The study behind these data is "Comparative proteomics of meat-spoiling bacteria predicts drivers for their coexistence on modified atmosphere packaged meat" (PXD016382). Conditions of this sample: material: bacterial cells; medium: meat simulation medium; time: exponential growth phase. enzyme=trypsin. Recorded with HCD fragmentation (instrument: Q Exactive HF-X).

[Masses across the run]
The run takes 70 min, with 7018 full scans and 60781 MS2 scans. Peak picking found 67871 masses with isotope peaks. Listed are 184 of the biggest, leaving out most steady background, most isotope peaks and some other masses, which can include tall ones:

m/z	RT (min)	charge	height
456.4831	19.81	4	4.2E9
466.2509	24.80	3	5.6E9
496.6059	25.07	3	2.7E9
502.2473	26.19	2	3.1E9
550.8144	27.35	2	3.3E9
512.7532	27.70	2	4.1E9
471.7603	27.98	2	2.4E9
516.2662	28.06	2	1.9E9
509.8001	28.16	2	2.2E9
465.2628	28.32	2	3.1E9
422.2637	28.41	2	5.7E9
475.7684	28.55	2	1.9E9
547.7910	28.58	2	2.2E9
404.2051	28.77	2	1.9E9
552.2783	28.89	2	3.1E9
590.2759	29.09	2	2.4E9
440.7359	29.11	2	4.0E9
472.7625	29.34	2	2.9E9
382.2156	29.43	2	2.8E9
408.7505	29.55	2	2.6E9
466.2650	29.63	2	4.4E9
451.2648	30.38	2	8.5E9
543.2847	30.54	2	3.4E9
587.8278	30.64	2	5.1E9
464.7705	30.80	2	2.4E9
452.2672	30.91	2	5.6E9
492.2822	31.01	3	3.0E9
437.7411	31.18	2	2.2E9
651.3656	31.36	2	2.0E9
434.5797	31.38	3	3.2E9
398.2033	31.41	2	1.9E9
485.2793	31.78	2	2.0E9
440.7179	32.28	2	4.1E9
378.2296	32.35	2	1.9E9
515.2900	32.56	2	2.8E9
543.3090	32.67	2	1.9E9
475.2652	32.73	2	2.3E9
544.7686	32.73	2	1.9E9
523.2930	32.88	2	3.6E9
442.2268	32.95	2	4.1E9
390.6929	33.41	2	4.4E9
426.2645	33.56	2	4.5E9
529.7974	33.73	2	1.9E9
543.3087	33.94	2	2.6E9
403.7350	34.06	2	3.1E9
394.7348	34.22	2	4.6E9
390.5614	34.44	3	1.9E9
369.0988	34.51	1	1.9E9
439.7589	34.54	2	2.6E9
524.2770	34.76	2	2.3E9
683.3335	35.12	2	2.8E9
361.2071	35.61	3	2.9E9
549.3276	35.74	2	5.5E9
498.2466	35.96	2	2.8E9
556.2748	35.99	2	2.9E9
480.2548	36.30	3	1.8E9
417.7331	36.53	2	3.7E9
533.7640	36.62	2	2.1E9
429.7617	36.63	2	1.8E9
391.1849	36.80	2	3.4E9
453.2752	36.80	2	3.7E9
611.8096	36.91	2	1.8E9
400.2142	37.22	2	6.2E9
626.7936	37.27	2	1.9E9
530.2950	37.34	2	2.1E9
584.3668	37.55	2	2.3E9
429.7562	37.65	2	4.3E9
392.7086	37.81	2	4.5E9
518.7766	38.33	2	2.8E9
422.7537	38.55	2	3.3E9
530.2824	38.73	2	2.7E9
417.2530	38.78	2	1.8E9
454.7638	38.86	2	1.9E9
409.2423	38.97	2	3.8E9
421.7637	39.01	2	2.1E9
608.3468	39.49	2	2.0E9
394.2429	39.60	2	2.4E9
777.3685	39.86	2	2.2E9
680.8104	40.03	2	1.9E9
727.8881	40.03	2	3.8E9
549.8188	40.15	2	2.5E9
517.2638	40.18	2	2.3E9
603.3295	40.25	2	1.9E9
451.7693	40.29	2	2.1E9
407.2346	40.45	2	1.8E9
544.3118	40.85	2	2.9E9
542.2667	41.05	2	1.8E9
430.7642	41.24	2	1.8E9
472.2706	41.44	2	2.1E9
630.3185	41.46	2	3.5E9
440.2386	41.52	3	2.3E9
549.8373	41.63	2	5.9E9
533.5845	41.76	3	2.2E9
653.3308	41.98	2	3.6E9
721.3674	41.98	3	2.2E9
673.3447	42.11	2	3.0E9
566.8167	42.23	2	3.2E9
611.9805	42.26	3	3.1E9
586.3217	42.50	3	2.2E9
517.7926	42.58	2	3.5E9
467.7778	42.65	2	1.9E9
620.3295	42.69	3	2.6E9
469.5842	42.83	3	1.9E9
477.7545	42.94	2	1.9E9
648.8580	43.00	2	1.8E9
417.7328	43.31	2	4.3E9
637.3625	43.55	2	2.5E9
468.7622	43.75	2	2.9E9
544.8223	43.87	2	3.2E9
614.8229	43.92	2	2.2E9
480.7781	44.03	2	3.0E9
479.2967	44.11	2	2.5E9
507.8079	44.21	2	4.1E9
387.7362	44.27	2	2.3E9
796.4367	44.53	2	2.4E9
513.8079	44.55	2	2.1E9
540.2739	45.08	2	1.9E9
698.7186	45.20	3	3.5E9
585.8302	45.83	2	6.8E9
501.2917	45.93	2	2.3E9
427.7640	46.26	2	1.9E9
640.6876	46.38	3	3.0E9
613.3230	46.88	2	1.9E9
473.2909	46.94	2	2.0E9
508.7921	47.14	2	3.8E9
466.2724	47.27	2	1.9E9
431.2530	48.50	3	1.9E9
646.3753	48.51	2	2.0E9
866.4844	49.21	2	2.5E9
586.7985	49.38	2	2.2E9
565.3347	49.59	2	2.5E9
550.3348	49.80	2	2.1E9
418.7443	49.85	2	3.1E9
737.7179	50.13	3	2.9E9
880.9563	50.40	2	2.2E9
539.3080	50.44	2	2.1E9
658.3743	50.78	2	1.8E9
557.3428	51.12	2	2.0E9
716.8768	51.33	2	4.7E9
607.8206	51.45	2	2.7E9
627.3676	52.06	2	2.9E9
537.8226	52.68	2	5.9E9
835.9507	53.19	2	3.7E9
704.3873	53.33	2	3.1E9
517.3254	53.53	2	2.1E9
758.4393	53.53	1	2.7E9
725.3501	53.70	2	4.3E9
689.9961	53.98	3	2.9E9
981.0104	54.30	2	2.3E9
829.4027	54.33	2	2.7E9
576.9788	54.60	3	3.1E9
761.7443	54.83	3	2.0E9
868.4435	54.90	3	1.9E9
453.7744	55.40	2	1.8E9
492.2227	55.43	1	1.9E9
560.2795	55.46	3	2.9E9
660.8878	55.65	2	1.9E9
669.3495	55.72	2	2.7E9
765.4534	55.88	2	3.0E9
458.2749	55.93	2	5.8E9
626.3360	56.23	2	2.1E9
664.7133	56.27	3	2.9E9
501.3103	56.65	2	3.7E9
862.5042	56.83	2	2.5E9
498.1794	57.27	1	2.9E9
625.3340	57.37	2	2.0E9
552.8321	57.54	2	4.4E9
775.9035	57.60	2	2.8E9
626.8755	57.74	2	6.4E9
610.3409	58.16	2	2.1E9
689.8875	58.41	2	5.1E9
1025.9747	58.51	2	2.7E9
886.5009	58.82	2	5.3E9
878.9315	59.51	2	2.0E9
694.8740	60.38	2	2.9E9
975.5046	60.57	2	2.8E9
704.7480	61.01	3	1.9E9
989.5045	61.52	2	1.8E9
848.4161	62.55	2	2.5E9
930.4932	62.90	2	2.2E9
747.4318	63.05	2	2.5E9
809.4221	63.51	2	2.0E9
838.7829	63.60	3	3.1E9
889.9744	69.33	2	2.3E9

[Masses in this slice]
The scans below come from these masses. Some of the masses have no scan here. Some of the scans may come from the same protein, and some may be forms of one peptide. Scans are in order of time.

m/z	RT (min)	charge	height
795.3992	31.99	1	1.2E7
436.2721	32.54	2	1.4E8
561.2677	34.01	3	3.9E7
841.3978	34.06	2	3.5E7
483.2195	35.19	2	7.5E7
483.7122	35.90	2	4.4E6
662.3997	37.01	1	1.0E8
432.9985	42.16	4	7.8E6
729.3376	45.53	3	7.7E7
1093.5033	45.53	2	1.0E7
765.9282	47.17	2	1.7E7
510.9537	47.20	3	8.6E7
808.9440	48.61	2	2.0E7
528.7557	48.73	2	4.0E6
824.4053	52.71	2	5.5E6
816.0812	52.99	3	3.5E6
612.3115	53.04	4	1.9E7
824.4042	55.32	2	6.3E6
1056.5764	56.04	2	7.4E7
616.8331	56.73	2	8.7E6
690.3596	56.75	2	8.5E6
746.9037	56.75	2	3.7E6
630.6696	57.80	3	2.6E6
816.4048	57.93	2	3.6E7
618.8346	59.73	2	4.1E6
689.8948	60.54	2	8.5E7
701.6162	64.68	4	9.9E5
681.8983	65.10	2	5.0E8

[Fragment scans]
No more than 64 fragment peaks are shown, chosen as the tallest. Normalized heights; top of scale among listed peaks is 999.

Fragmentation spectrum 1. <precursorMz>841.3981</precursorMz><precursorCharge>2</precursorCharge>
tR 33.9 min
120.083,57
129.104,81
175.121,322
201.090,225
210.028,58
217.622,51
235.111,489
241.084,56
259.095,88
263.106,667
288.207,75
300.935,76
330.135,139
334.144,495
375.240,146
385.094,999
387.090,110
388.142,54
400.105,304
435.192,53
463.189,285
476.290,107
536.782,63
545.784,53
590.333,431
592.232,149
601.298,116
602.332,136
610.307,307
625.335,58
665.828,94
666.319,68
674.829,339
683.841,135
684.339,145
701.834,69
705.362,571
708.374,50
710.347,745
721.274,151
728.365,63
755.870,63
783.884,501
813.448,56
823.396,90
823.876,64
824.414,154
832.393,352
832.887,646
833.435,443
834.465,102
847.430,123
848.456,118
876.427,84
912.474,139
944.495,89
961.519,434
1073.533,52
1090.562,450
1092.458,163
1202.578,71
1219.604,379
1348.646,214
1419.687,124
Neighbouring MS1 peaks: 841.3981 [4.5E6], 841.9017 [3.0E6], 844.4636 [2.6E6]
Matched peaks:
120.083 imm(F)
175.121 y1
201.090 internal AE
235.111 a2
241.084 internal EE-H2O
259.095 internal EE
263.106 b2
288.207 y2
330.135 internal AEE
334.144 b3
375.240 y3
388.142 internal EEE
435.192 a4
463.189 b4
476.290 y4
536.782 y9-H2O^2
545.784 y9^2
590.333 y5
592.232 b5
601.298 y10-H2O^2
610.307 y10^2
665.828 y11-H2O^2
666.319 y11-NH3^2
674.829 y11^2
701.834 y12-NH3^2
705.362 y6
710.347 y12^2
721.274 b6
783.884 y13^2
832.393 prec-H2O^2
832.887 prec-NH3^2
944.495 y8-NH3
961.519 y8
1073.533 y9-NH3
1090.562 y9
1092.458 b9
1202.578 y10-NH3
1219.604 y10
1348.646 y11
1419.687 y12
Putative peptide: DFAEEEQKDNTSLR, 0.99
Source protein: ATP-binding cassette domain-containing protein (KII88_06350, A0AB35G047)

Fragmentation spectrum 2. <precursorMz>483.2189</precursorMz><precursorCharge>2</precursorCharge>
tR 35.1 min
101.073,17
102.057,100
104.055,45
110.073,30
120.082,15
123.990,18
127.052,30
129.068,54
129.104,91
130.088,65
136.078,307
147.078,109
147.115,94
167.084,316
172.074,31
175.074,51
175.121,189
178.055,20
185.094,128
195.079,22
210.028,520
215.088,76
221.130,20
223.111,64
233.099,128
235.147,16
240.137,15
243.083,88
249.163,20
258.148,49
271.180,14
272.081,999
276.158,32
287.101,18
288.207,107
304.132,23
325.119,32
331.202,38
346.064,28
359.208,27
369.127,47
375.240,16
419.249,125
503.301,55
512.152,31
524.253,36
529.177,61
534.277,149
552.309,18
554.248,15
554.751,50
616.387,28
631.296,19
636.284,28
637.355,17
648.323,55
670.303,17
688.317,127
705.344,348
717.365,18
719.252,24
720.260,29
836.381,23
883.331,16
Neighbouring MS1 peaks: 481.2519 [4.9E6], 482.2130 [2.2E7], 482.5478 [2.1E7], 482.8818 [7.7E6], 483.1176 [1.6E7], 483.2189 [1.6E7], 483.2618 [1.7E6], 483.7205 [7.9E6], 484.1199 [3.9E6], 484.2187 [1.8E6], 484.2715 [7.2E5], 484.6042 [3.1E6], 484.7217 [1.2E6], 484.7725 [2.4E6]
Matched peaks:
102.057 a1
104.055 imm(M)
175.121 y1
233.099 a2
243.083 b2-H2O
271.180 y2-NH3
287.101 internal GND
288.207 y2
419.249 y3
529.177 b5-H2O
534.277 y4
631.296 y5-NH3
648.323 y5
688.317 y6-NH3
705.344 y6
836.381 y7
Putative peptide: EMGNDMIR, 0.99
Source protein: ATP-binding cassette domain-containing protein (KII88_06350, A0AB35G047)

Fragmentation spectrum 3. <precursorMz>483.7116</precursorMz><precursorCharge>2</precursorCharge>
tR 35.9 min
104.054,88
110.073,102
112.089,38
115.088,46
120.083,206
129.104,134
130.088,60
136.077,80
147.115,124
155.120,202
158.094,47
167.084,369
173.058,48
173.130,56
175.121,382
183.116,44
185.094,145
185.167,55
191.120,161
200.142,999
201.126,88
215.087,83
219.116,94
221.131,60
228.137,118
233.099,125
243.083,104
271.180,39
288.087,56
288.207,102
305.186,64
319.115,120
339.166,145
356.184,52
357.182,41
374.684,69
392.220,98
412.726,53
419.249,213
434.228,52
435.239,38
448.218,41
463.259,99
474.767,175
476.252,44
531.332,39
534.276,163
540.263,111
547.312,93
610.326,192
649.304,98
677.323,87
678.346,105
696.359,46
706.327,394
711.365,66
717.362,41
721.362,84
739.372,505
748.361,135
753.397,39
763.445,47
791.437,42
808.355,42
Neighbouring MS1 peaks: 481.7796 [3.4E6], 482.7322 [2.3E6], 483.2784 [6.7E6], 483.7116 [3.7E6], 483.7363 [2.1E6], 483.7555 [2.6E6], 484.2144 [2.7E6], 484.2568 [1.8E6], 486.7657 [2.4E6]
Relative to scan 2, the neutral mass is about 0.99 Da heavier. Shared peaks include that scan's y1, y2, y3 and y4. Shifted by that mass: that scan's y5 to 649.304, y6 to 706.327.
Matched peaks:
104.054 imm(M)
112.089 imm(R-NH3)
158.094 y1-NH3
175.121 y1
233.099 a2
243.083 b2-H2O
271.180 y2-NH3
288.087 internal GN(deam)D
288.207 y2
419.249 y3
534.276 y4
649.304 y5
706.327 y6
Putative peptide: EMGN(deam)DMIR, 0.99
Source protein: ATP-binding cassette domain-containing protein (KII88_06350, A0AB35G047)

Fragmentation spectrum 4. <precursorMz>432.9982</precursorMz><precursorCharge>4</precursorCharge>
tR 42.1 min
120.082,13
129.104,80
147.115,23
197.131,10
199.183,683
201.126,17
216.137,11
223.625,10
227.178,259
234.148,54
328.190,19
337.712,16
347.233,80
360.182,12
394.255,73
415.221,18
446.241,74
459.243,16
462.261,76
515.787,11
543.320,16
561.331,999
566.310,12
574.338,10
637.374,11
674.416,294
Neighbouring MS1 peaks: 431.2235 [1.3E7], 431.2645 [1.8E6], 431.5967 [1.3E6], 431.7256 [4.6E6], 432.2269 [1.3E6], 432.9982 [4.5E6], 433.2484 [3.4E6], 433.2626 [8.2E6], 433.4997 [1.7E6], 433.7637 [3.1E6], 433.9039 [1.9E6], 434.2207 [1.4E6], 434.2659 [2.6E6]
Matched peaks:
223.625 y4^2
446.241 y4
459.243 y8^2
515.787 y9^2
566.310 y10^2
574.338 y5
Putative peptide: QLDKITLDDIKPSSR, 0.90
Source protein: ATP-binding cassette domain-containing protein (KII88_06350, A0AB35G047)

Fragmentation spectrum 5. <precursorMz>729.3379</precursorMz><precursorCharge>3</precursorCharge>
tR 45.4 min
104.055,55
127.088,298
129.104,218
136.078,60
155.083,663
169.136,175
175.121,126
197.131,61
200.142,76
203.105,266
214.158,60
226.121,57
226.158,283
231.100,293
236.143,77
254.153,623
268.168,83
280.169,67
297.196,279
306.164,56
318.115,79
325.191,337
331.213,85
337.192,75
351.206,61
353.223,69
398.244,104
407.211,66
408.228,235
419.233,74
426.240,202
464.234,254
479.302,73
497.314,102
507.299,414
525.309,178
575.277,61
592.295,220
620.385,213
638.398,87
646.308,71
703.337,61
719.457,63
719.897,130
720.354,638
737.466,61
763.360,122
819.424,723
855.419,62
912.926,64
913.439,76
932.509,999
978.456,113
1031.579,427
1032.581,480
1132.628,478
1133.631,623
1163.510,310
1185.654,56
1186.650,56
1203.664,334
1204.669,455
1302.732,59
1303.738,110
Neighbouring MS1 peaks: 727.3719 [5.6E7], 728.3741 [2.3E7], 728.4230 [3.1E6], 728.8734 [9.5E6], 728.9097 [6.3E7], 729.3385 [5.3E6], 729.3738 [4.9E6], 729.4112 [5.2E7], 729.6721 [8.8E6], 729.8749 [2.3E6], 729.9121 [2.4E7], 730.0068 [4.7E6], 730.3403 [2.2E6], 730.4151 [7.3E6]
Matched peaks:
104.055 imm(M)
136.078 imm(Y)
175.121 y1
203.105 a2
231.100 b2
331.213 y3
646.308 y11^2
763.360 y13^2
855.419 y15^2
912.926 y16^2
978.456 y17^2
1163.510 y10
Putative peptide: TEMDAIYAKPDFNDEDGVR, 0.90
Source protein: ATP-binding cassette domain-containing protein (KII88_06350, A0AB35G047)
Further peaks fit a co-eluting peptide: GPVATVLVQQGTMR (2+), giving b2 155.083, b3 254.153, y2 306.164, b4 325.191, y3 407.211, b5 426.240, y4 464.234, b6 525.309, y5 592.295, b7 638.398, y6 720.354, b8 737.466, y7 819.424, y8 932.509, y9 1031.579, y10 1132.628, y11 1203.664, y12 1302.732

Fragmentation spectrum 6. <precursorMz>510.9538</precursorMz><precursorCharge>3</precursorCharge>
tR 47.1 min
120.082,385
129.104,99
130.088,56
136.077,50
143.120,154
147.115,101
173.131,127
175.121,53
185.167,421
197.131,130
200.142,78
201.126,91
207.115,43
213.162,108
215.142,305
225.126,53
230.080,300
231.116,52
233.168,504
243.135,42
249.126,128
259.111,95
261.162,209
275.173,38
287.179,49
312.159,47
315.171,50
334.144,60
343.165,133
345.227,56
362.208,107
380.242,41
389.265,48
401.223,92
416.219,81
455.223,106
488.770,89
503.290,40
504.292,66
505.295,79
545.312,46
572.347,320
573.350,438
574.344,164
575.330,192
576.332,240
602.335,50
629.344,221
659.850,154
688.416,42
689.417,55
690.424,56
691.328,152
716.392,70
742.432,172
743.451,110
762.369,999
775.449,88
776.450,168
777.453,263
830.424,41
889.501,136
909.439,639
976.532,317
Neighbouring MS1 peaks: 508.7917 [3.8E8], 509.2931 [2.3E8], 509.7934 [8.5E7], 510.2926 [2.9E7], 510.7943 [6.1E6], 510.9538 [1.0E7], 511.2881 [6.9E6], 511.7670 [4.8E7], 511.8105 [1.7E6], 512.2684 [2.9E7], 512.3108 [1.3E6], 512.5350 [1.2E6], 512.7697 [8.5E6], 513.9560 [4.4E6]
Matched peaks:
120.082 imm(F)
129.104 y1-H2O
130.088 y1-NH3
147.115 y1
185.167 a2
213.162 b2
315.171 internal NIS
343.165 internal LDN
416.219 y4
488.770 y9^2
545.312 y10^2
602.335 y11^2
629.344 y6
659.850 y12^2
716.392 y13^2
742.432 y7
889.501 y8
976.532 y9
Putative peptide: VLDNISFIGRPGDK, 0.99
Source protein: ATP-binding cassette domain-containing protein (KII88_06350, A0AB35G047)

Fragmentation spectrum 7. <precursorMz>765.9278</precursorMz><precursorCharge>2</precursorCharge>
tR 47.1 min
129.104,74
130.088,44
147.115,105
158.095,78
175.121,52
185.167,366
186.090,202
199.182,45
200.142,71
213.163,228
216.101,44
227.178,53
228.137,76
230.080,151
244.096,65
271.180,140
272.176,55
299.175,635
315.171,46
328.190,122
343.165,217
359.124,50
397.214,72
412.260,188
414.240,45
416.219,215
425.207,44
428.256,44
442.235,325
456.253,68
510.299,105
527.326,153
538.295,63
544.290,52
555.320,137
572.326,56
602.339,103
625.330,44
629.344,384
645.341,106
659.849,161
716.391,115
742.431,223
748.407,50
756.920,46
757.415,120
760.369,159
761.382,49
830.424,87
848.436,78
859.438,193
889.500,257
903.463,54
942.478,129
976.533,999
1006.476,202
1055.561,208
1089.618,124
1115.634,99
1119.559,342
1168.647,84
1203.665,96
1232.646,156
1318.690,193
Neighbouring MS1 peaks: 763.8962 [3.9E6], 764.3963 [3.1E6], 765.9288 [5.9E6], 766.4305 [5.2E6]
The same neutral mass as scan 6, at another charge and at about the same time. Shared peaks include scan 6's y4, y6, y7, y8, y9, y11^2, y12^2 and y13^2.
Matched peaks:
129.104 y1-H2O
130.088 y1-NH3
147.115 y1
185.167 a2
200.142 internal NI-CO
213.163 b2
228.137 internal NI
230.080 internal DN
315.171 internal NIS
328.190 b3
343.165 internal LDN
414.240 a4
416.219 y4
425.207 b4-NH3
442.235 b4
456.253 internal LDNI
527.326 a5
538.295 b5-NH3
555.320 b5
572.326 y5
602.339 y11^2
625.330 b6-NH3
629.344 y6
659.849 y12^2
716.391 y13^2
742.431 y7
756.920 prec-H2O^2
757.415 prec-NH3^2
889.500 y8
976.533 y9
1089.618 y10
1115.634 b10
1203.665 y11
1318.690 y12
Putative peptide: VLDNISFIGRPGDK, 0.99
Source protein: ATP-binding cassette domain-containing protein (KII88_06350, A0AB35G047)

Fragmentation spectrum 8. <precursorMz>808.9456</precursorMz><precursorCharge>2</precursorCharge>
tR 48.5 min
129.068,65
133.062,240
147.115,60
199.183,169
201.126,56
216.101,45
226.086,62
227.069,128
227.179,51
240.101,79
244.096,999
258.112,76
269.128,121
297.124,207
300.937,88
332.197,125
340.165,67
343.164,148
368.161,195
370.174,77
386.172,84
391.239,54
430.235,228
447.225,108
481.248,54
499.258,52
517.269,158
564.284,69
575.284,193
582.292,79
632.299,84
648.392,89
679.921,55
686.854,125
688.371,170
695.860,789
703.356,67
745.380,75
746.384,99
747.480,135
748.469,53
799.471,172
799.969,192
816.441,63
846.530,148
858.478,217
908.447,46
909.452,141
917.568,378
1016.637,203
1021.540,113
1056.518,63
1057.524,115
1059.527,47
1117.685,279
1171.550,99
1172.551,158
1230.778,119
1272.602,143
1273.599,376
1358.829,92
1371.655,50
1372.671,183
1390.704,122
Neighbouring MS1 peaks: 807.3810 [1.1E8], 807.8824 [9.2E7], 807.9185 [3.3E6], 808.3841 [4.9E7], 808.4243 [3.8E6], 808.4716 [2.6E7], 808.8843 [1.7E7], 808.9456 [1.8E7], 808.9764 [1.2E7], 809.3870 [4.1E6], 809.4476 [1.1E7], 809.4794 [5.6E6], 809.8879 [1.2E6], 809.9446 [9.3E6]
Matched peaks:
147.115 y1
199.183 a2
227.179 b2
244.096 internal GAN(deam)
269.128 internal PGN
332.197 y4
370.174 internal PGNT
447.225 y5
575.284 y7
686.854 y15-H2O^2
688.371 y8
695.860 y15^2
816.441 b8
858.478 y10
1021.540 y11
1390.704 y15
Putative peptide: LIPGNTYGIIGAN(deam)GAGK, 0.99
Source protein: ATP-binding cassette domain-containing protein (KII88_06350, A0AB35G047)

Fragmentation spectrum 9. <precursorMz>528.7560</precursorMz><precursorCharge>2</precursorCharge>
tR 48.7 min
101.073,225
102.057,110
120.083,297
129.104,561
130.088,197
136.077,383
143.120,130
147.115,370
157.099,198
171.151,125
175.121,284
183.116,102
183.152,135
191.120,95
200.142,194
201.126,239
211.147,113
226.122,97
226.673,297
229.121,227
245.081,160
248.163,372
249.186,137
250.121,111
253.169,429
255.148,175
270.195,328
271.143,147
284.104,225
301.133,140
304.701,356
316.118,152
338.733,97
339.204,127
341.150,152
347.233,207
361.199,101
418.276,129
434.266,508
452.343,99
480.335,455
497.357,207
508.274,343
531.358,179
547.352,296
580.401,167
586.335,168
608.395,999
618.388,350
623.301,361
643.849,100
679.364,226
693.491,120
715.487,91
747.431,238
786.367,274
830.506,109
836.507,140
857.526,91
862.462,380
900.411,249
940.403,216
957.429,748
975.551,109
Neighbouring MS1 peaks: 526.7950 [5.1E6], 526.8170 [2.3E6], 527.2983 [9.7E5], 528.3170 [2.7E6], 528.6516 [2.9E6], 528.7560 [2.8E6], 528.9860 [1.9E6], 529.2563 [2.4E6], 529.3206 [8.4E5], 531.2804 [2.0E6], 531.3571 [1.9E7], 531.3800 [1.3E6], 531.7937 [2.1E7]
Matched peaks:
120.083 imm(F)
129.104 a2
136.077 imm(Y)
157.099 b2
175.121 y1
271.143 b3
361.199 y2
508.274 y3
623.301 y4
786.367 y5
900.411 y6
940.403 y7-NH3
957.429 y7
Putative peptide: VGNYDFWR, 0.99
Source protein: ATP-binding cassette domain-containing protein (KII88_06350, A0AB35G047)

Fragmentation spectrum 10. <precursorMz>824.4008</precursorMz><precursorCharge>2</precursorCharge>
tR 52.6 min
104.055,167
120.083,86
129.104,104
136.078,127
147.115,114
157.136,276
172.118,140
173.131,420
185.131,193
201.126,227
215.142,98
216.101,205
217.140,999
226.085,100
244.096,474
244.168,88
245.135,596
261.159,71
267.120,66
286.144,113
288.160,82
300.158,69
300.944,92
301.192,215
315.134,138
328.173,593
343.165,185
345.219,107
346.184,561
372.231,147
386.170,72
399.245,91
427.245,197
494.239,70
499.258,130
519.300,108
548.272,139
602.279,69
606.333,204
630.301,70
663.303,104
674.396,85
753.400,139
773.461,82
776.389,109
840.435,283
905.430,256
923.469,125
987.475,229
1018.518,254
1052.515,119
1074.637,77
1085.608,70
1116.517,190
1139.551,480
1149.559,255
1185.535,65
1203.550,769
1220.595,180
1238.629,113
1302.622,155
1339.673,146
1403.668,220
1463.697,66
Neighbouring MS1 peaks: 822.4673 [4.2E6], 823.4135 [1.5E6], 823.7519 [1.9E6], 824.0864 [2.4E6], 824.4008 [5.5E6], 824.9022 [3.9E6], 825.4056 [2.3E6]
Matched peaks:
104.055 imm(M)
120.083 imm(F)
129.104 y1-H2O
147.115 y1
173.131 internal TV-CO
201.126 internal TV
215.142 internal IT
217.140 a2
244.168 y2
245.135 b2
288.160 internal TVS
301.192 y3
328.173 b3-H2O
346.184 b3
372.231 y4
427.245 b4-H2O
494.239 y9^2
519.300 y5
602.279 y11^2
606.333 y6
753.400 y7
840.435 y8
923.469 y9-CH4SO
987.475 y9
1052.515 y10-CH4SO
1116.517 y10
1139.551 y11-CH4SO
1185.535 y11-H2O
1203.550 y11
1238.629 y12-CH4SO
1302.622 y12
1339.673 y13-CH4SO
1403.668 y13
Putative peptide: MITVSEM(ox)SFSFAGPK, 0.99
Source protein: ATP-binding cassette domain-containing protein (KII88_06350, A0AB35G047)
Further peaks fit a co-eluting peptide: AIDQAMIELDGTENK (2+), giving b2 185.131, y2 261.159, b3 300.158, b5 499.258, y5 548.272, b6 630.301, y6 663.303, y7 776.389, y8 905.430, y9 1018.518, y10 1149.559, y11 1220.595

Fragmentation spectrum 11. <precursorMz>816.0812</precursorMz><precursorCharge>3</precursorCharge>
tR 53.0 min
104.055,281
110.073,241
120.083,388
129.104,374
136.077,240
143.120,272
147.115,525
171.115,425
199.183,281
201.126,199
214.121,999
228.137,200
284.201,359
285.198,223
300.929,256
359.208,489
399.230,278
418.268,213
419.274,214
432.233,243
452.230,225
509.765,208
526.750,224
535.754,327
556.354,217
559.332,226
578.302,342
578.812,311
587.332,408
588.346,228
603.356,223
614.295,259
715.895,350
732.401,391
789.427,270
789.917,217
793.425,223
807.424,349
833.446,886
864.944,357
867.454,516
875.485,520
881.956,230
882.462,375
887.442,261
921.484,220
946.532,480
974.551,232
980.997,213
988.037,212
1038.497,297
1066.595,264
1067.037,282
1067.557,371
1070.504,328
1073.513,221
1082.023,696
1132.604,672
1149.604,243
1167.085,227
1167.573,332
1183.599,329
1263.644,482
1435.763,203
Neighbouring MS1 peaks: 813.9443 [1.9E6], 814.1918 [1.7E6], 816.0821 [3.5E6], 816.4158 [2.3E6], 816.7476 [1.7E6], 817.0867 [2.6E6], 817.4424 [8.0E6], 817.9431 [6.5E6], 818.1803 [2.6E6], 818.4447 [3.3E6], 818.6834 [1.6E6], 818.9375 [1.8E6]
Matched peaks:
104.055 imm(M)
110.073 imm(H)
129.104 y1-H2O
143.120 a2
147.115 y1
171.115 b2
284.201 b3
526.750 b10-H2O^2
535.754 b10^2
603.356 y5
732.401 y6
833.446 y7
864.944 y15^2
946.532 y8
980.997 y17^2
1038.497 y18^2
1070.504 b10
1073.513 y19-NH3^2
1082.023 y19^2
1132.604 y10
1167.085 y21^2
1183.599 b11
1263.644 y11
Putative peptide: LGISDTMHNTLMGELTENDKVK, 0.99
Source protein: ATP-binding cassette domain-containing protein (KII88_06350, A0AB35G047)

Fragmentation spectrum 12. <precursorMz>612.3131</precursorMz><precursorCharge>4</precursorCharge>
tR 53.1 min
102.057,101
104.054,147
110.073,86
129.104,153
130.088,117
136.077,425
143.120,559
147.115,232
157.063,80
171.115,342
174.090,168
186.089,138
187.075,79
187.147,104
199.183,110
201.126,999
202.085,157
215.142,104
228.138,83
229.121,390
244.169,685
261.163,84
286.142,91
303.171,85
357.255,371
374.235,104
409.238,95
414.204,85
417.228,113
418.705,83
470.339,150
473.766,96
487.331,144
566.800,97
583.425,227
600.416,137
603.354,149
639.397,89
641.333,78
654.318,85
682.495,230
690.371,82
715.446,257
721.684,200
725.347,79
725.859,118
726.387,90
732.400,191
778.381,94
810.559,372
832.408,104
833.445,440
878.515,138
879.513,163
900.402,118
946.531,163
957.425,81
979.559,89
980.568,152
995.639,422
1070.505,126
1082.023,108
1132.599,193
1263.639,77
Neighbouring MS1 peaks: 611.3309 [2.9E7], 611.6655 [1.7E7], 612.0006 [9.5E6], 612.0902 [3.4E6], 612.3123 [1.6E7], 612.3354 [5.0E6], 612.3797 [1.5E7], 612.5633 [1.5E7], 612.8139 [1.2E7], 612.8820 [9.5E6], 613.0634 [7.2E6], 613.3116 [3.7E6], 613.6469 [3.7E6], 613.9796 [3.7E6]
The same neutral mass as scan 11, at another charge and at about the same time. The peaks in common include scan 11's y1, y5, y6, y7, y8, y10, y11 and y19^2.
Matched peaks:
102.057 imm(E)
104.054 imm(M)
110.073 imm(H)
129.104 y1-H2O
130.088 y1-NH3
143.120 a2
147.115 y1
171.115 b2
357.255 y3-NH3
417.228 y7^2
473.766 y8^2
566.800 y10^2
603.354 y5
721.684 y19^3
732.400 y6
778.381 y21^3
833.445 y7
946.531 y8
1070.505 b10
1082.023 y19^2
1132.599 y10
1263.639 y11
Putative peptide: LGISDTMHNTLMGELTENDKVK, 0.99
Source protein: ATP-binding cassette domain-containing protein (KII88_06350, A0AB35G047)
Further peaks fit a co-eluting peptide: NSLSHNLSTYDLLNIK (3+), giving b2 202.085, y4 487.331, y5 600.416, y6 715.446, y7 878.515, y8 979.559

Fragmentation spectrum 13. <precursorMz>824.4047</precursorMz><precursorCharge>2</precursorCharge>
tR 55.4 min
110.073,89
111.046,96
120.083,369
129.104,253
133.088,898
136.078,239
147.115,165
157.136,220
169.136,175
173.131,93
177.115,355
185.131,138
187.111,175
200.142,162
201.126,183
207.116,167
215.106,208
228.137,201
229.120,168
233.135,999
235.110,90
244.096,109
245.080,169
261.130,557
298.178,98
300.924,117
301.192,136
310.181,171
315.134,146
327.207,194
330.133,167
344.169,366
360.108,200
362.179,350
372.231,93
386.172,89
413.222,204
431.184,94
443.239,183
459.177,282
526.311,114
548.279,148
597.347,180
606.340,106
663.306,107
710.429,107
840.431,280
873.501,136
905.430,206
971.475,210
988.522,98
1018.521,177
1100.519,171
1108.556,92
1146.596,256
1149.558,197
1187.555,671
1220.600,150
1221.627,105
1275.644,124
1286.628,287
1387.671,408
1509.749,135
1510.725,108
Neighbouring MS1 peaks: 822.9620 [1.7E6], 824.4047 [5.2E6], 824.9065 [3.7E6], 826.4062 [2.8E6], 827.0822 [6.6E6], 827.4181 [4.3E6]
Same precursor as scan 10, but 3 min later. A modification may sit on another residue here, which would move the fragments between the two sites. Recurring here: that scan's y1, y3, y4, y6 and y8.
Matched peaks:
120.083 imm(F)
129.104 y1-H2O
147.115 y1
233.135 a2
261.130 b2
298.178 b3-CH4SO
301.192 y3
344.169 b3-H2O
362.179 b3
372.231 y4
443.239 b4-H2O
548.279 b5
606.340 y6
840.431 y8
971.475 y9
1100.519 y10
1187.555 y11
1286.628 y12
1387.671 y13
Putative peptide: M(ox)ITVSEMSFSFAGPK, 0.99
Source protein: ATP-binding cassette domain-containing protein (KII88_06350, A0AB35G047)

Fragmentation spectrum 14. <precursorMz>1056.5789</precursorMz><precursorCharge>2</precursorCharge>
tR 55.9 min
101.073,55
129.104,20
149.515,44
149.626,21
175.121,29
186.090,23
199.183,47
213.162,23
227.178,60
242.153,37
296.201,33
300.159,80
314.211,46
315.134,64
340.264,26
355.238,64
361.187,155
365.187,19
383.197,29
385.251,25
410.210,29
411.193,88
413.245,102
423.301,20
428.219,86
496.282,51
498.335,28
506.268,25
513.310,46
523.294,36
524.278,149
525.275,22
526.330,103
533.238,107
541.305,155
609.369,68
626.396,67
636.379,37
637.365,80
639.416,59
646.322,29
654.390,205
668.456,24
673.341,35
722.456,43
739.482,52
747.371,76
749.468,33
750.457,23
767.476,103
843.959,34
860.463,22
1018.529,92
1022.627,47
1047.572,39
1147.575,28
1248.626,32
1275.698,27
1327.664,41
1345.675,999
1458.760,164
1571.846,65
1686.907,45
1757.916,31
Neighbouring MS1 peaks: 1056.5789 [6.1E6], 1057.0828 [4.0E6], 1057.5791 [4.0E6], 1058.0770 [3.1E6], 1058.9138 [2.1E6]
Matched peaks:
101.073 imm(Q)
175.121 y1
186.090 internal QG
199.183 a2
227.178 b2
242.153 internal LQ
300.159 internal GEL
315.134 internal QGE
355.238 b3
361.187 y3
385.251 internal ITIG
413.245 internal GELL
428.219 internal LQGE
513.310 a5
523.294 b5-H2O
524.278 b5-NH3
533.238 y5
541.305 b5
626.396 a6
636.379 b6-H2O
637.365 b6-NH3
646.322 y6
654.390 b6
673.341 y13^2
739.482 a7
747.371 y7
749.468 b7-H2O
767.476 b7
860.463 y8
1018.529 y10
1047.572 prec-H2O^2
1147.575 y11
1248.626 y12
1327.664 y13-H2O
1345.675 y13
1458.760 y14
1571.846 y15
1757.916 y17
Putative peptide: LLQGELLPTEGTITIGDGER, 0.99
Source protein: ATP-binding cassette domain-containing protein (KII88_06350, A0AB35G047)

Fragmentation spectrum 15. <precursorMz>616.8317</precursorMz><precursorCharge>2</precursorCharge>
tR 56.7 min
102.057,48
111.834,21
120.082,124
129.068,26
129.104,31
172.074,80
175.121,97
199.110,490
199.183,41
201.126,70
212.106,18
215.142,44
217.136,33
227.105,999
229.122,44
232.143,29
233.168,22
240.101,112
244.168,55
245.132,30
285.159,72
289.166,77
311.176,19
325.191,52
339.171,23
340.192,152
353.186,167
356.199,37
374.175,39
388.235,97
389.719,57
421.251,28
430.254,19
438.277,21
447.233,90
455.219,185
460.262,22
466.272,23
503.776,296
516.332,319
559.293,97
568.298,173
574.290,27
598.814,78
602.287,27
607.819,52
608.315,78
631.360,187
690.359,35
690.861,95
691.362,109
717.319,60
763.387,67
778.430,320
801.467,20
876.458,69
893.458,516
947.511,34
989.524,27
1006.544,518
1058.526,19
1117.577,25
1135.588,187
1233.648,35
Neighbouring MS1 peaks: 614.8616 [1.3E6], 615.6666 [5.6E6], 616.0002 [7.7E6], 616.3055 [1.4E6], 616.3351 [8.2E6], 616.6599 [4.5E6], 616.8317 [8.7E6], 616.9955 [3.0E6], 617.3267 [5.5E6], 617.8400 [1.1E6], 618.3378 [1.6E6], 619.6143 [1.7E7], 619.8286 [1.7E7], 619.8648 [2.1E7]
Matched peaks:
102.057 imm(E)
120.082 imm(F)
175.121 y1
199.110 a2
201.126 internal ID-CO
227.105 b2
229.122 internal ID
289.166 y2
340.192 b3
388.235 y3
389.719 y6^2
447.233 y7^2
455.219 b4
503.776 y8^2
516.332 y4
559.293 y9-H2O^2
568.298 y9^2
602.287 b5
607.819 prec-H2O^2
608.315 prec-NH3^2
631.360 y5
717.319 b6
778.430 y6
893.458 y7
989.524 y8-NH3
1006.544 y8
1058.526 b9
1117.577 y9-H2O
1135.588 y9
Putative peptide: PEIDFDKVNR, 0.90
Source protein: Large ribosomal subunit protein uL5 (rplE, A0AB35G0G1)

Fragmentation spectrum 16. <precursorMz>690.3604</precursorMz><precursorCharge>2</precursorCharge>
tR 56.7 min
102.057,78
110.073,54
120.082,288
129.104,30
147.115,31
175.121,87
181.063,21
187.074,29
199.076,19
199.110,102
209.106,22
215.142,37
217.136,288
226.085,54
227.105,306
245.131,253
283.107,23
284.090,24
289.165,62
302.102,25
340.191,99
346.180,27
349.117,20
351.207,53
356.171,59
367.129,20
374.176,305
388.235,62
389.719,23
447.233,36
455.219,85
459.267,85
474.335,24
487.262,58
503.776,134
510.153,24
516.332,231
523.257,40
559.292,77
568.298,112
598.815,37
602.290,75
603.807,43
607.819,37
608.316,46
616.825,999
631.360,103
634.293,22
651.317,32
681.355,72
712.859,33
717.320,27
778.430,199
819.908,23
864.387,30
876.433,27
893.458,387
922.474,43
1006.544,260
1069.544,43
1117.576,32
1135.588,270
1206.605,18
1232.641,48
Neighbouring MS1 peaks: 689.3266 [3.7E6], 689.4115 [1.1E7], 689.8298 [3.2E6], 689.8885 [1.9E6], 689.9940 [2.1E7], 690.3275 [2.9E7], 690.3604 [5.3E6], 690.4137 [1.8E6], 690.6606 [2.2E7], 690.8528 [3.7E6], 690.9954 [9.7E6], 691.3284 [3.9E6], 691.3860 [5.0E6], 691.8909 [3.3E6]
Relative to scan 15, the neutral mass is about 147.06 Da heavier. The peaks in common include that scan's y6, y6^2, y7, y7^2, y8, y8^2, y9 and y9^2. Shifted by that mass: scan 15's b4 to 602.290 (b5 here), b6 to 864.387 (b7 here).
Matched peaks:
102.057 imm(E)
120.082 imm(F)
175.121 y1
199.110 internal PE-CO
217.136 a2
227.105 internal PE
245.131 b2
289.165 y2
340.191 internal PEI
346.180 a3
374.176 b3
388.235 y3
389.719 y6^2
447.233 y7^2
455.219 internal PEID
459.267 a4
487.262 b4
503.776 y8^2
516.332 y4
559.292 y9-H2O^2
568.298 y9^2
602.290 b5
607.819 y10-H2O^2
608.316 y10-NH3^2
616.825 y10^2
631.360 y5
681.355 prec-H2O^2
717.320 internal PEIDFD
778.430 y6
864.387 b7
876.433 y7-NH3
893.458 y7
1006.544 y8
1117.576 y9-H2O
1135.588 y9
1232.641 y10
Putative peptide: FPEIDFDKVNR, 0.99
Source protein: Large ribosomal subunit protein uL5 (rplE, A0AB35G0G1)

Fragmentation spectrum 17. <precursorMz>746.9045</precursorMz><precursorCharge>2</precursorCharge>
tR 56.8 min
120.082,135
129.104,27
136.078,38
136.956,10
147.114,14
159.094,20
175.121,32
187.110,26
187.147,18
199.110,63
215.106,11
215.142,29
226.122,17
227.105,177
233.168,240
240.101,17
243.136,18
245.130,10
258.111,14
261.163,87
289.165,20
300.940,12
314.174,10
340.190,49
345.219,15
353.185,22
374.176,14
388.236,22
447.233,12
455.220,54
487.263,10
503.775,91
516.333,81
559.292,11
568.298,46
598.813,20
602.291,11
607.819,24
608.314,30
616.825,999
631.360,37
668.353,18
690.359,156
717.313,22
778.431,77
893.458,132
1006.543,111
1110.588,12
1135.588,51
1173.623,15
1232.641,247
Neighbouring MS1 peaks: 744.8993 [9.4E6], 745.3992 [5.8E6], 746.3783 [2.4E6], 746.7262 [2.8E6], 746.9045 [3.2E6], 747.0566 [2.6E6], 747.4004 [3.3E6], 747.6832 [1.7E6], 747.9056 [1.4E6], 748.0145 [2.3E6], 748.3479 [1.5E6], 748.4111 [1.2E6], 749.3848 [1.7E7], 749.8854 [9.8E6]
Against scan 16, this peptide measures about 113.09 Da heavier. The two peak together, so the shorter may have broken off the longer in the ion source. The peaks in common include scan 16's y7, y7^2, y8, y8^2, y9, y9^2, y10 and y10^2. Moved by the same mass: that scan's b3 to 487.263 (b4 here).
Matched peaks:
120.082 imm(F)
175.121 y1
199.110 internal PE-CO
215.142 internal EI-CO
227.105 internal PE
233.168 a2
243.136 internal EI
245.130 internal FP
261.163 b2
289.165 y2
340.190 internal PEI
374.176 internal FPE
388.236 y3
447.233 y7^2
455.220 internal PEID
487.263 b4
503.775 y8^2
516.333 y4
559.292 y9-H2O^2
568.298 y9^2
602.291 internal PEIDF
607.819 y10-H2O^2
608.314 y10-NH3^2
616.825 y10^2
631.360 y5
690.359 y11^2
717.313 internal PEIDFD
778.431 y6
893.458 y7
1006.543 y8
1135.588 y9
1232.641 y10
Putative peptide: IFPEIDFDKVNR, 0.99
Source protein: Large ribosomal subunit protein uL5 (rplE, A0AB35G0G1)

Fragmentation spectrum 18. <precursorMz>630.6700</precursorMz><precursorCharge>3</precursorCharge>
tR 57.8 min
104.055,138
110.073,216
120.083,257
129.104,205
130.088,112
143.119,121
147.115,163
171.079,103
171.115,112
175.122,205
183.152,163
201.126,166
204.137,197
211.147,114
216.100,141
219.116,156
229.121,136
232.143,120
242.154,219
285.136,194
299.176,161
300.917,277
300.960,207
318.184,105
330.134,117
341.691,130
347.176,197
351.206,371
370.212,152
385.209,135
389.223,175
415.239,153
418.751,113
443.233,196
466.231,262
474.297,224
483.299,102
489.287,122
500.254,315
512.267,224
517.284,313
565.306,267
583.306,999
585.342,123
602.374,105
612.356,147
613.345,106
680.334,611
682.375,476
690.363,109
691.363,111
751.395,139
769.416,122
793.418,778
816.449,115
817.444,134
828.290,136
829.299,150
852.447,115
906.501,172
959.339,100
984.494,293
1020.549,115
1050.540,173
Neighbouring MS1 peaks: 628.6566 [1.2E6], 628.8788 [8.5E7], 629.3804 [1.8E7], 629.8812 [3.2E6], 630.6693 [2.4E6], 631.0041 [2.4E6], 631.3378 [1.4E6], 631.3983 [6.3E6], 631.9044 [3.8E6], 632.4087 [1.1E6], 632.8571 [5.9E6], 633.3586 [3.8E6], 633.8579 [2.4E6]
Matched peaks:
110.073 imm(H)
120.083 imm(F)
129.104 y1-H2O
130.088 y1-NH3
143.119 internal AV-CO
147.115 y1
171.115 internal AV
201.126 internal LD-CO
204.137 y2
216.100 internal TN
229.121 internal LD
285.136 b2
299.176 internal LNA
330.134 internal DVD
341.691 b6^2
351.206 y3
385.209 b7^2
466.231 y4
512.267 b4
565.306 y5
583.306 b5
680.334 y6
682.375 b6
751.395 b7-H2O
769.416 b7
793.418 y7
852.447 b8-H2O
906.501 y8
984.494 b9
1020.549 y9
Putative peptide: HFLNAVSTNILDVDFGK, 0.99
Source protein: ATP-binding cassette domain-containing protein (KII88_06350, A0AB35G047)

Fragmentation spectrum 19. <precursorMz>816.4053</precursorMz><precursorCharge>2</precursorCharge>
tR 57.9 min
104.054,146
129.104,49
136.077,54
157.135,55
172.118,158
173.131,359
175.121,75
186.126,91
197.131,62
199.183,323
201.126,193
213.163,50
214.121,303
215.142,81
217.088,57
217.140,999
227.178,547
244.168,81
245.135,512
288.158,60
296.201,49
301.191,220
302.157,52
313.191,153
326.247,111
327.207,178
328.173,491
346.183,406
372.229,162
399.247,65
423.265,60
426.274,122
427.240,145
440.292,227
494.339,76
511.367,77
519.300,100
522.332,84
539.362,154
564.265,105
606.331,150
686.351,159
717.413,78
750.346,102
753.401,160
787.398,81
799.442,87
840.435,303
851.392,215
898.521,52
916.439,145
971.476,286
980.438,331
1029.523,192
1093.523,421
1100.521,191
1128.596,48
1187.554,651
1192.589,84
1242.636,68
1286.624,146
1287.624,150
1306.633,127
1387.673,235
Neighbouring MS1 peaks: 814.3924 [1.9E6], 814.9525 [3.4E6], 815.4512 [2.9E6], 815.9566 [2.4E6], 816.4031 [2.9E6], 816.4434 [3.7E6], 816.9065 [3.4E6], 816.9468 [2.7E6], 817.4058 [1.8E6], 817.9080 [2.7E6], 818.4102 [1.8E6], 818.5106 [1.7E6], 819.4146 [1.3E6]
Relative to scan 10, this peptide measures about 15.99 Da lighter. Recurring here: that scan's b3, y2, y3, y4, y5, y6, y7 and y8. Shifted by that mass: that scan's y9 to 971.476, y10 to 1100.521, y11 to 1187.554, y12 to 1286.624, y13 to 1387.673.
Matched peaks:
104.054 imm(M)
129.104 y1-H2O
173.131 internal TV-CO
197.131 internal IT-H2O
201.126 internal TV
215.142 internal IT
217.140 a2
244.168 y2
245.135 b2
288.158 internal TVS
301.191 y3
328.173 b3-H2O
346.183 b3
372.229 y4
427.240 b4-H2O
519.300 y5
606.331 y6
753.401 y7
840.435 y8
971.476 y9
1100.521 y10
1187.554 y11
1286.624 y12
1287.624 y12 M+1
1387.673 y13
Putative peptide: MITVSEMSFSFAGPK, 0.99
Source protein: ATP-binding cassette domain-containing protein (KII88_06350, A0AB35G047)
Further peaks fit a co-eluting peptide: LLVNVIETWNM(ox)QR (2+), giving y1 175.121, b2 227.178, b3 326.247, b4 440.292, b5 539.362, y4 564.265, y5 750.346, y6 851.392, y7 980.438, y8 1093.523, y9 1192.589, y10 1306.633

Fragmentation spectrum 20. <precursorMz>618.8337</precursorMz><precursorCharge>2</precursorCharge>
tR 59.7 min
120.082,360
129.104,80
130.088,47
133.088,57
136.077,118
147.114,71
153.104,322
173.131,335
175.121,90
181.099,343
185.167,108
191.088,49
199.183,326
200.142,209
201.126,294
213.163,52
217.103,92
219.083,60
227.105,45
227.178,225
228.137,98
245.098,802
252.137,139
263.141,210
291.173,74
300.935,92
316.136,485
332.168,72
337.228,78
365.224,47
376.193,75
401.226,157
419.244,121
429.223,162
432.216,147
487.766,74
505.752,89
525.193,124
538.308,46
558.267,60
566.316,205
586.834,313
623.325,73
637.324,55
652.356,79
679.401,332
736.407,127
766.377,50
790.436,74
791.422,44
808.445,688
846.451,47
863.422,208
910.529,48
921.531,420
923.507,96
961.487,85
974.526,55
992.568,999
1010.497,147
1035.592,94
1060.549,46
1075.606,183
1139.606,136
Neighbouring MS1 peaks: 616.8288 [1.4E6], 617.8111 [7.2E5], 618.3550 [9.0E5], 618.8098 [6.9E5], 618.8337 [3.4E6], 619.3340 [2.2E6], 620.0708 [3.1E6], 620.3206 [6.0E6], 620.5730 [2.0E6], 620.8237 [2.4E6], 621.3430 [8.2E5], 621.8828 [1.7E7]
Matched peaks:
120.082 imm(F)
129.104 y1-H2O
130.088 y1-NH3
147.114 y1
199.183 a2
227.178 b2
432.216 y7^2
505.752 y8^2
637.324 y5
766.377 y6
863.422 y7
1010.497 y8
Putative peptide: LIFPEIDFDK, 0.80
Source protein: Large ribosomal subunit protein uL5 (rplE, A0AB35G0G1), if the peptide is right

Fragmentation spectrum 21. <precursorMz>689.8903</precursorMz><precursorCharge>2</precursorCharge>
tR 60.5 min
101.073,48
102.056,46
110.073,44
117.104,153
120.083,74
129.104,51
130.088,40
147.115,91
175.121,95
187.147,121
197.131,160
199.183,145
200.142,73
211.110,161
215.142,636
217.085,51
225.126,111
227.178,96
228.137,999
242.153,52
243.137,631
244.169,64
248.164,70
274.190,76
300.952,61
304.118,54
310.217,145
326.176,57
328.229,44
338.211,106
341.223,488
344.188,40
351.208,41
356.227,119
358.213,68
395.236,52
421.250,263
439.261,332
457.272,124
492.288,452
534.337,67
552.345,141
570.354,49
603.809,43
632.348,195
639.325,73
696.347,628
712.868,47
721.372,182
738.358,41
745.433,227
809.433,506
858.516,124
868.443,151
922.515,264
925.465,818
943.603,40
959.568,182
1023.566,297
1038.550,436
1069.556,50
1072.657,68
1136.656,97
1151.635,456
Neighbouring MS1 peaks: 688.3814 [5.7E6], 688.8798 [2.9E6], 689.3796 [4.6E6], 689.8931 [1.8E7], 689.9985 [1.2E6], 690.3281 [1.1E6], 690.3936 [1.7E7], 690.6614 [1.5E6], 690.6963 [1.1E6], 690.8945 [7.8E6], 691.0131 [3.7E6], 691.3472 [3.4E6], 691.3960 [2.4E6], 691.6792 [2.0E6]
Matched peaks:
102.056 a1
120.083 imm(F)
129.104 y1-H2O
130.088 y1-NH3
147.115 y1
199.183 internal LL-CO
215.142 a2
225.126 b2-H2O
227.178 internal LL
243.137 b2
248.164 y2
328.229 a3
338.211 b3-H2O
395.236 y3
439.261 b4-H2O
457.272 b4
492.288 y4
552.345 b5-H2O
570.354 b5
632.348 y6-CH4SO
639.325 y5
696.347 y6
745.433 y7-CH4SO
809.433 y7
858.516 y8-CH4SO
922.515 y8
959.568 y9-CH4SO
1023.566 y9
1072.657 y10-CH4SO
1136.656 y10
Putative peptide: ELLTLLGM(ox)PFTK, 0.90
Source protein: Large ribosomal subunit protein uL5 (rplE, A0AB35G0G1)
Further peaks fit a co-eluting peptide: VQLIGFGNFEVR (2+), giving y1 175.121, b2 228.137, y2 274.190, b3 341.223, y6 721.372, y7 868.443, y8 925.465, y9 1038.550, y10 1151.635

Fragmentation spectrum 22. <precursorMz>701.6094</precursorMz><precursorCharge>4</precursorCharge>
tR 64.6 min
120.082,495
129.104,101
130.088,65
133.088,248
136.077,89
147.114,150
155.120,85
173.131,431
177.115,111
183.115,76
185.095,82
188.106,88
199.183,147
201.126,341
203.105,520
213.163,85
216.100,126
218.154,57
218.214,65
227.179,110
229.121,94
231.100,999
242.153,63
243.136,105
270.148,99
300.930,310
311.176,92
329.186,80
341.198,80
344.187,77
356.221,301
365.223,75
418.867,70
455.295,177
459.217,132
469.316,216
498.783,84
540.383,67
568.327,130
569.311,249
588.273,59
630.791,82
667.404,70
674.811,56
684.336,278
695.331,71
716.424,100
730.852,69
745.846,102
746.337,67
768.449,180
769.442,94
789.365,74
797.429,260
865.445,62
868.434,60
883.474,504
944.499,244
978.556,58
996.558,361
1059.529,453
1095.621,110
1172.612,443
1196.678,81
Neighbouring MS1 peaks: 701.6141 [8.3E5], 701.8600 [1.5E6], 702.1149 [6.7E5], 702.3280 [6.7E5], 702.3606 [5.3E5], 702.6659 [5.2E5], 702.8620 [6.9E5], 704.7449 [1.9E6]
Matched peaks:
120.082 imm(F)
129.104 y1-H2O
130.088 y1-NH3
147.114 y1
173.131 a2
183.115 b2-H2O
201.126 b2
270.148 b3-H2O
311.176 internal SLQ-H2O
329.186 internal SLQ
341.198 y3
498.783 y9^2
568.327 y5
695.331 b12^2
730.852 b13^2
768.449 y7
883.474 y8
978.556 y9-H2O
996.558 y9
1095.621 y10
1196.678 y11
Putative peptide: LSSLQQDHFAFDAFTVLDTVVQGHK, 0.90
Source protein: ATP-binding cassette domain-containing protein (KII88_06350, A0AB35G047)

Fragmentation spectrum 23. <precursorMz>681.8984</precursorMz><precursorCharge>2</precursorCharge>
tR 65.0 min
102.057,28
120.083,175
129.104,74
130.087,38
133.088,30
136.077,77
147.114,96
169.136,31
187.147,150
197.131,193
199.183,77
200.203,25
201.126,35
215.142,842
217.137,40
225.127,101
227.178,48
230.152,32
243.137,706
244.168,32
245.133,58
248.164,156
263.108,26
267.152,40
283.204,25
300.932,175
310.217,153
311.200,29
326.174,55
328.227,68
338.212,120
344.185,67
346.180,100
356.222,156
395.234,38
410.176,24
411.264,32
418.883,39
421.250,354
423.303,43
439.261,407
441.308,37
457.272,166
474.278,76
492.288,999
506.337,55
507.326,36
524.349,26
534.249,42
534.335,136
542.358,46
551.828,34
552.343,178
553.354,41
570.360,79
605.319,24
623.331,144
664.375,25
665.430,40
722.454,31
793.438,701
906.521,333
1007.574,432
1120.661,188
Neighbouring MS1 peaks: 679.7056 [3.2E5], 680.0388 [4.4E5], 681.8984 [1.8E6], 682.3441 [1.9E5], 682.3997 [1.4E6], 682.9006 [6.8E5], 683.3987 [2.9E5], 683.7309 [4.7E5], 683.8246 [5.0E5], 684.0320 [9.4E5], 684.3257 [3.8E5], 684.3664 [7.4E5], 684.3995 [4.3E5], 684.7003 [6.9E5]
Relative to scan 21, the neutral mass is about 15.98 Da lighter. Recurring here: that scan's b2, b4, b5, y1, y2, y3 and y4. Shifted by that mass: that scan's y5 to 623.331, y7 to 793.438, y8 to 906.521, y9 to 1007.574, y10 to 1120.661.
Matched peaks:
102.057 a1
120.083 imm(F)
129.104 y1-H2O
130.087 y1-NH3
147.114 y1
199.183 internal LL-CO
215.142 a2
217.137 internal PF-CO
225.127 b2-H2O
227.178 internal LL
230.152 y2-H2O
243.137 b2
245.133 internal PF
248.164 y2
328.227 a3
338.212 b3-H2O
346.180 internal PFT
356.222 b3
395.234 y3
439.261 b4-H2O
457.272 b4
474.278 y4-H2O
492.288 y4
542.358 a5
551.828 y10-H2O^2
552.343 b5-H2O
570.360 b5
605.319 y5-H2O
623.331 y5
665.430 b6-H2O
722.454 b7-H2O
793.438 y7
906.521 y8
1007.574 y9
1120.661 y10
Putative peptide: ELLTLLGMPFTK, 0.99
Source protein: Large ribosomal subunit protein uL5 (rplE, A0AB35G0G1)

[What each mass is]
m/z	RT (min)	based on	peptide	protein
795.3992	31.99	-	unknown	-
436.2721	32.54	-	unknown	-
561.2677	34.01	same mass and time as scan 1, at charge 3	DFAEEEQKDNTSLR	ATP-binding cassette domain-containing protein (A0AB35G047)
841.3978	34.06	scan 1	DFAEEEQKDNTSLR	ATP-binding cassette domain-containing protein (A0AB35G047)
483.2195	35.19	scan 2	EMGNDMIR	ATP-binding cassette domain-containing protein (A0AB35G047)
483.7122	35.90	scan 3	EMGN(deam)DMIR	ATP-binding cassette domain-containing protein (A0AB35G047)
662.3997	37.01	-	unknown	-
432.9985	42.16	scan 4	QLDKITLDDIKPSSR	ATP-binding cassette domain-containing protein (A0AB35G047)
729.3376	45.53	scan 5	TEMDAIYAKPDFNDEDGVR	ATP-binding cassette domain-containing protein (A0AB35G047)
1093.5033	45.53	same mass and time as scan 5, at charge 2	TEMDAIYAKPDFNDEDGVR	ATP-binding cassette domain-containing protein (A0AB35G047)
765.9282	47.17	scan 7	VLDNISFIGRPGDK	ATP-binding cassette domain-containing protein (A0AB35G047)
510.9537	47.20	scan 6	VLDNISFIGRPGDK	ATP-binding cassette domain-containing protein (A0AB35G047)
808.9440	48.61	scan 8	LIPGNTYGIIGAN(deam)GAGK	ATP-binding cassette domain-containing protein (A0AB35G047)
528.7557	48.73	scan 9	VGNYDFWR	ATP-binding cassette domain-containing protein (A0AB35G047)
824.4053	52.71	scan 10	MITVSEM(ox)SFSFAGPK	ATP-binding cassette domain-containing protein (A0AB35G047)
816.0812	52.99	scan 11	LGISDTMHNTLMGELTENDKVK	ATP-binding cassette domain-containing protein (A0AB35G047)
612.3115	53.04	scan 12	LGISDTMHNTLMGELTENDKVK	ATP-binding cassette domain-containing protein (A0AB35G047)
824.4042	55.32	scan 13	M(ox)ITVSEMSFSFAGPK	ATP-binding cassette domain-containing protein (A0AB35G047)
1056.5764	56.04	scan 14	LLQGELLPTEGTITIGDGER	ATP-binding cassette domain-containing protein (A0AB35G047)
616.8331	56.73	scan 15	PEIDFDKVNR	rplE
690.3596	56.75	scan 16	FPEIDFDKVNR	rplE
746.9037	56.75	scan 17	IFPEIDFDKVNR	rplE
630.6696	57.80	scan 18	HFLNAVSTNILDVDFGK	ATP-binding cassette domain-containing protein (A0AB35G047)
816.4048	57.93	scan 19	MITVSEMSFSFAGPK	ATP-binding cassette domain-containing protein (A0AB35G047)
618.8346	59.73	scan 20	LIFPEIDFDK (uncertain)	rplE, if the peptide is right
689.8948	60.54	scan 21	ELLTLLGM(ox)PFTK	rplE
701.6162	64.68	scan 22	LSSLQQDHFAFDAFTVLDTVVQGHK	ATP-binding cassette domain-containing protein (A0AB35G047)
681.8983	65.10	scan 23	ELLTLLGMPFTK	rplE

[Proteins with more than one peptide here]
- Scans 1, 2, 3, 4, 5, 6, 7, 8, 9, 10, 11, 12, 13, 14, 18, 19 and 22: 12 peptides of ATP-binding cassette domain-containing protein (KII88_06350, A0AB35G047). These scans cover residues 1-15, 24-40, 46-90, 97-115, 142-163, 213-229, 234-241, 288-302, 314-321, 334-347 and 408-421 of its 540 residues.
- Scans 15, 16, 17, 21 and 23: 4 peptides of Large ribosomal subunit protein uL5 (rplE, A0AB35G0G1). These scans cover residues 138-149 and 169-180 of its 180 residues. Scan 20 may belong here too.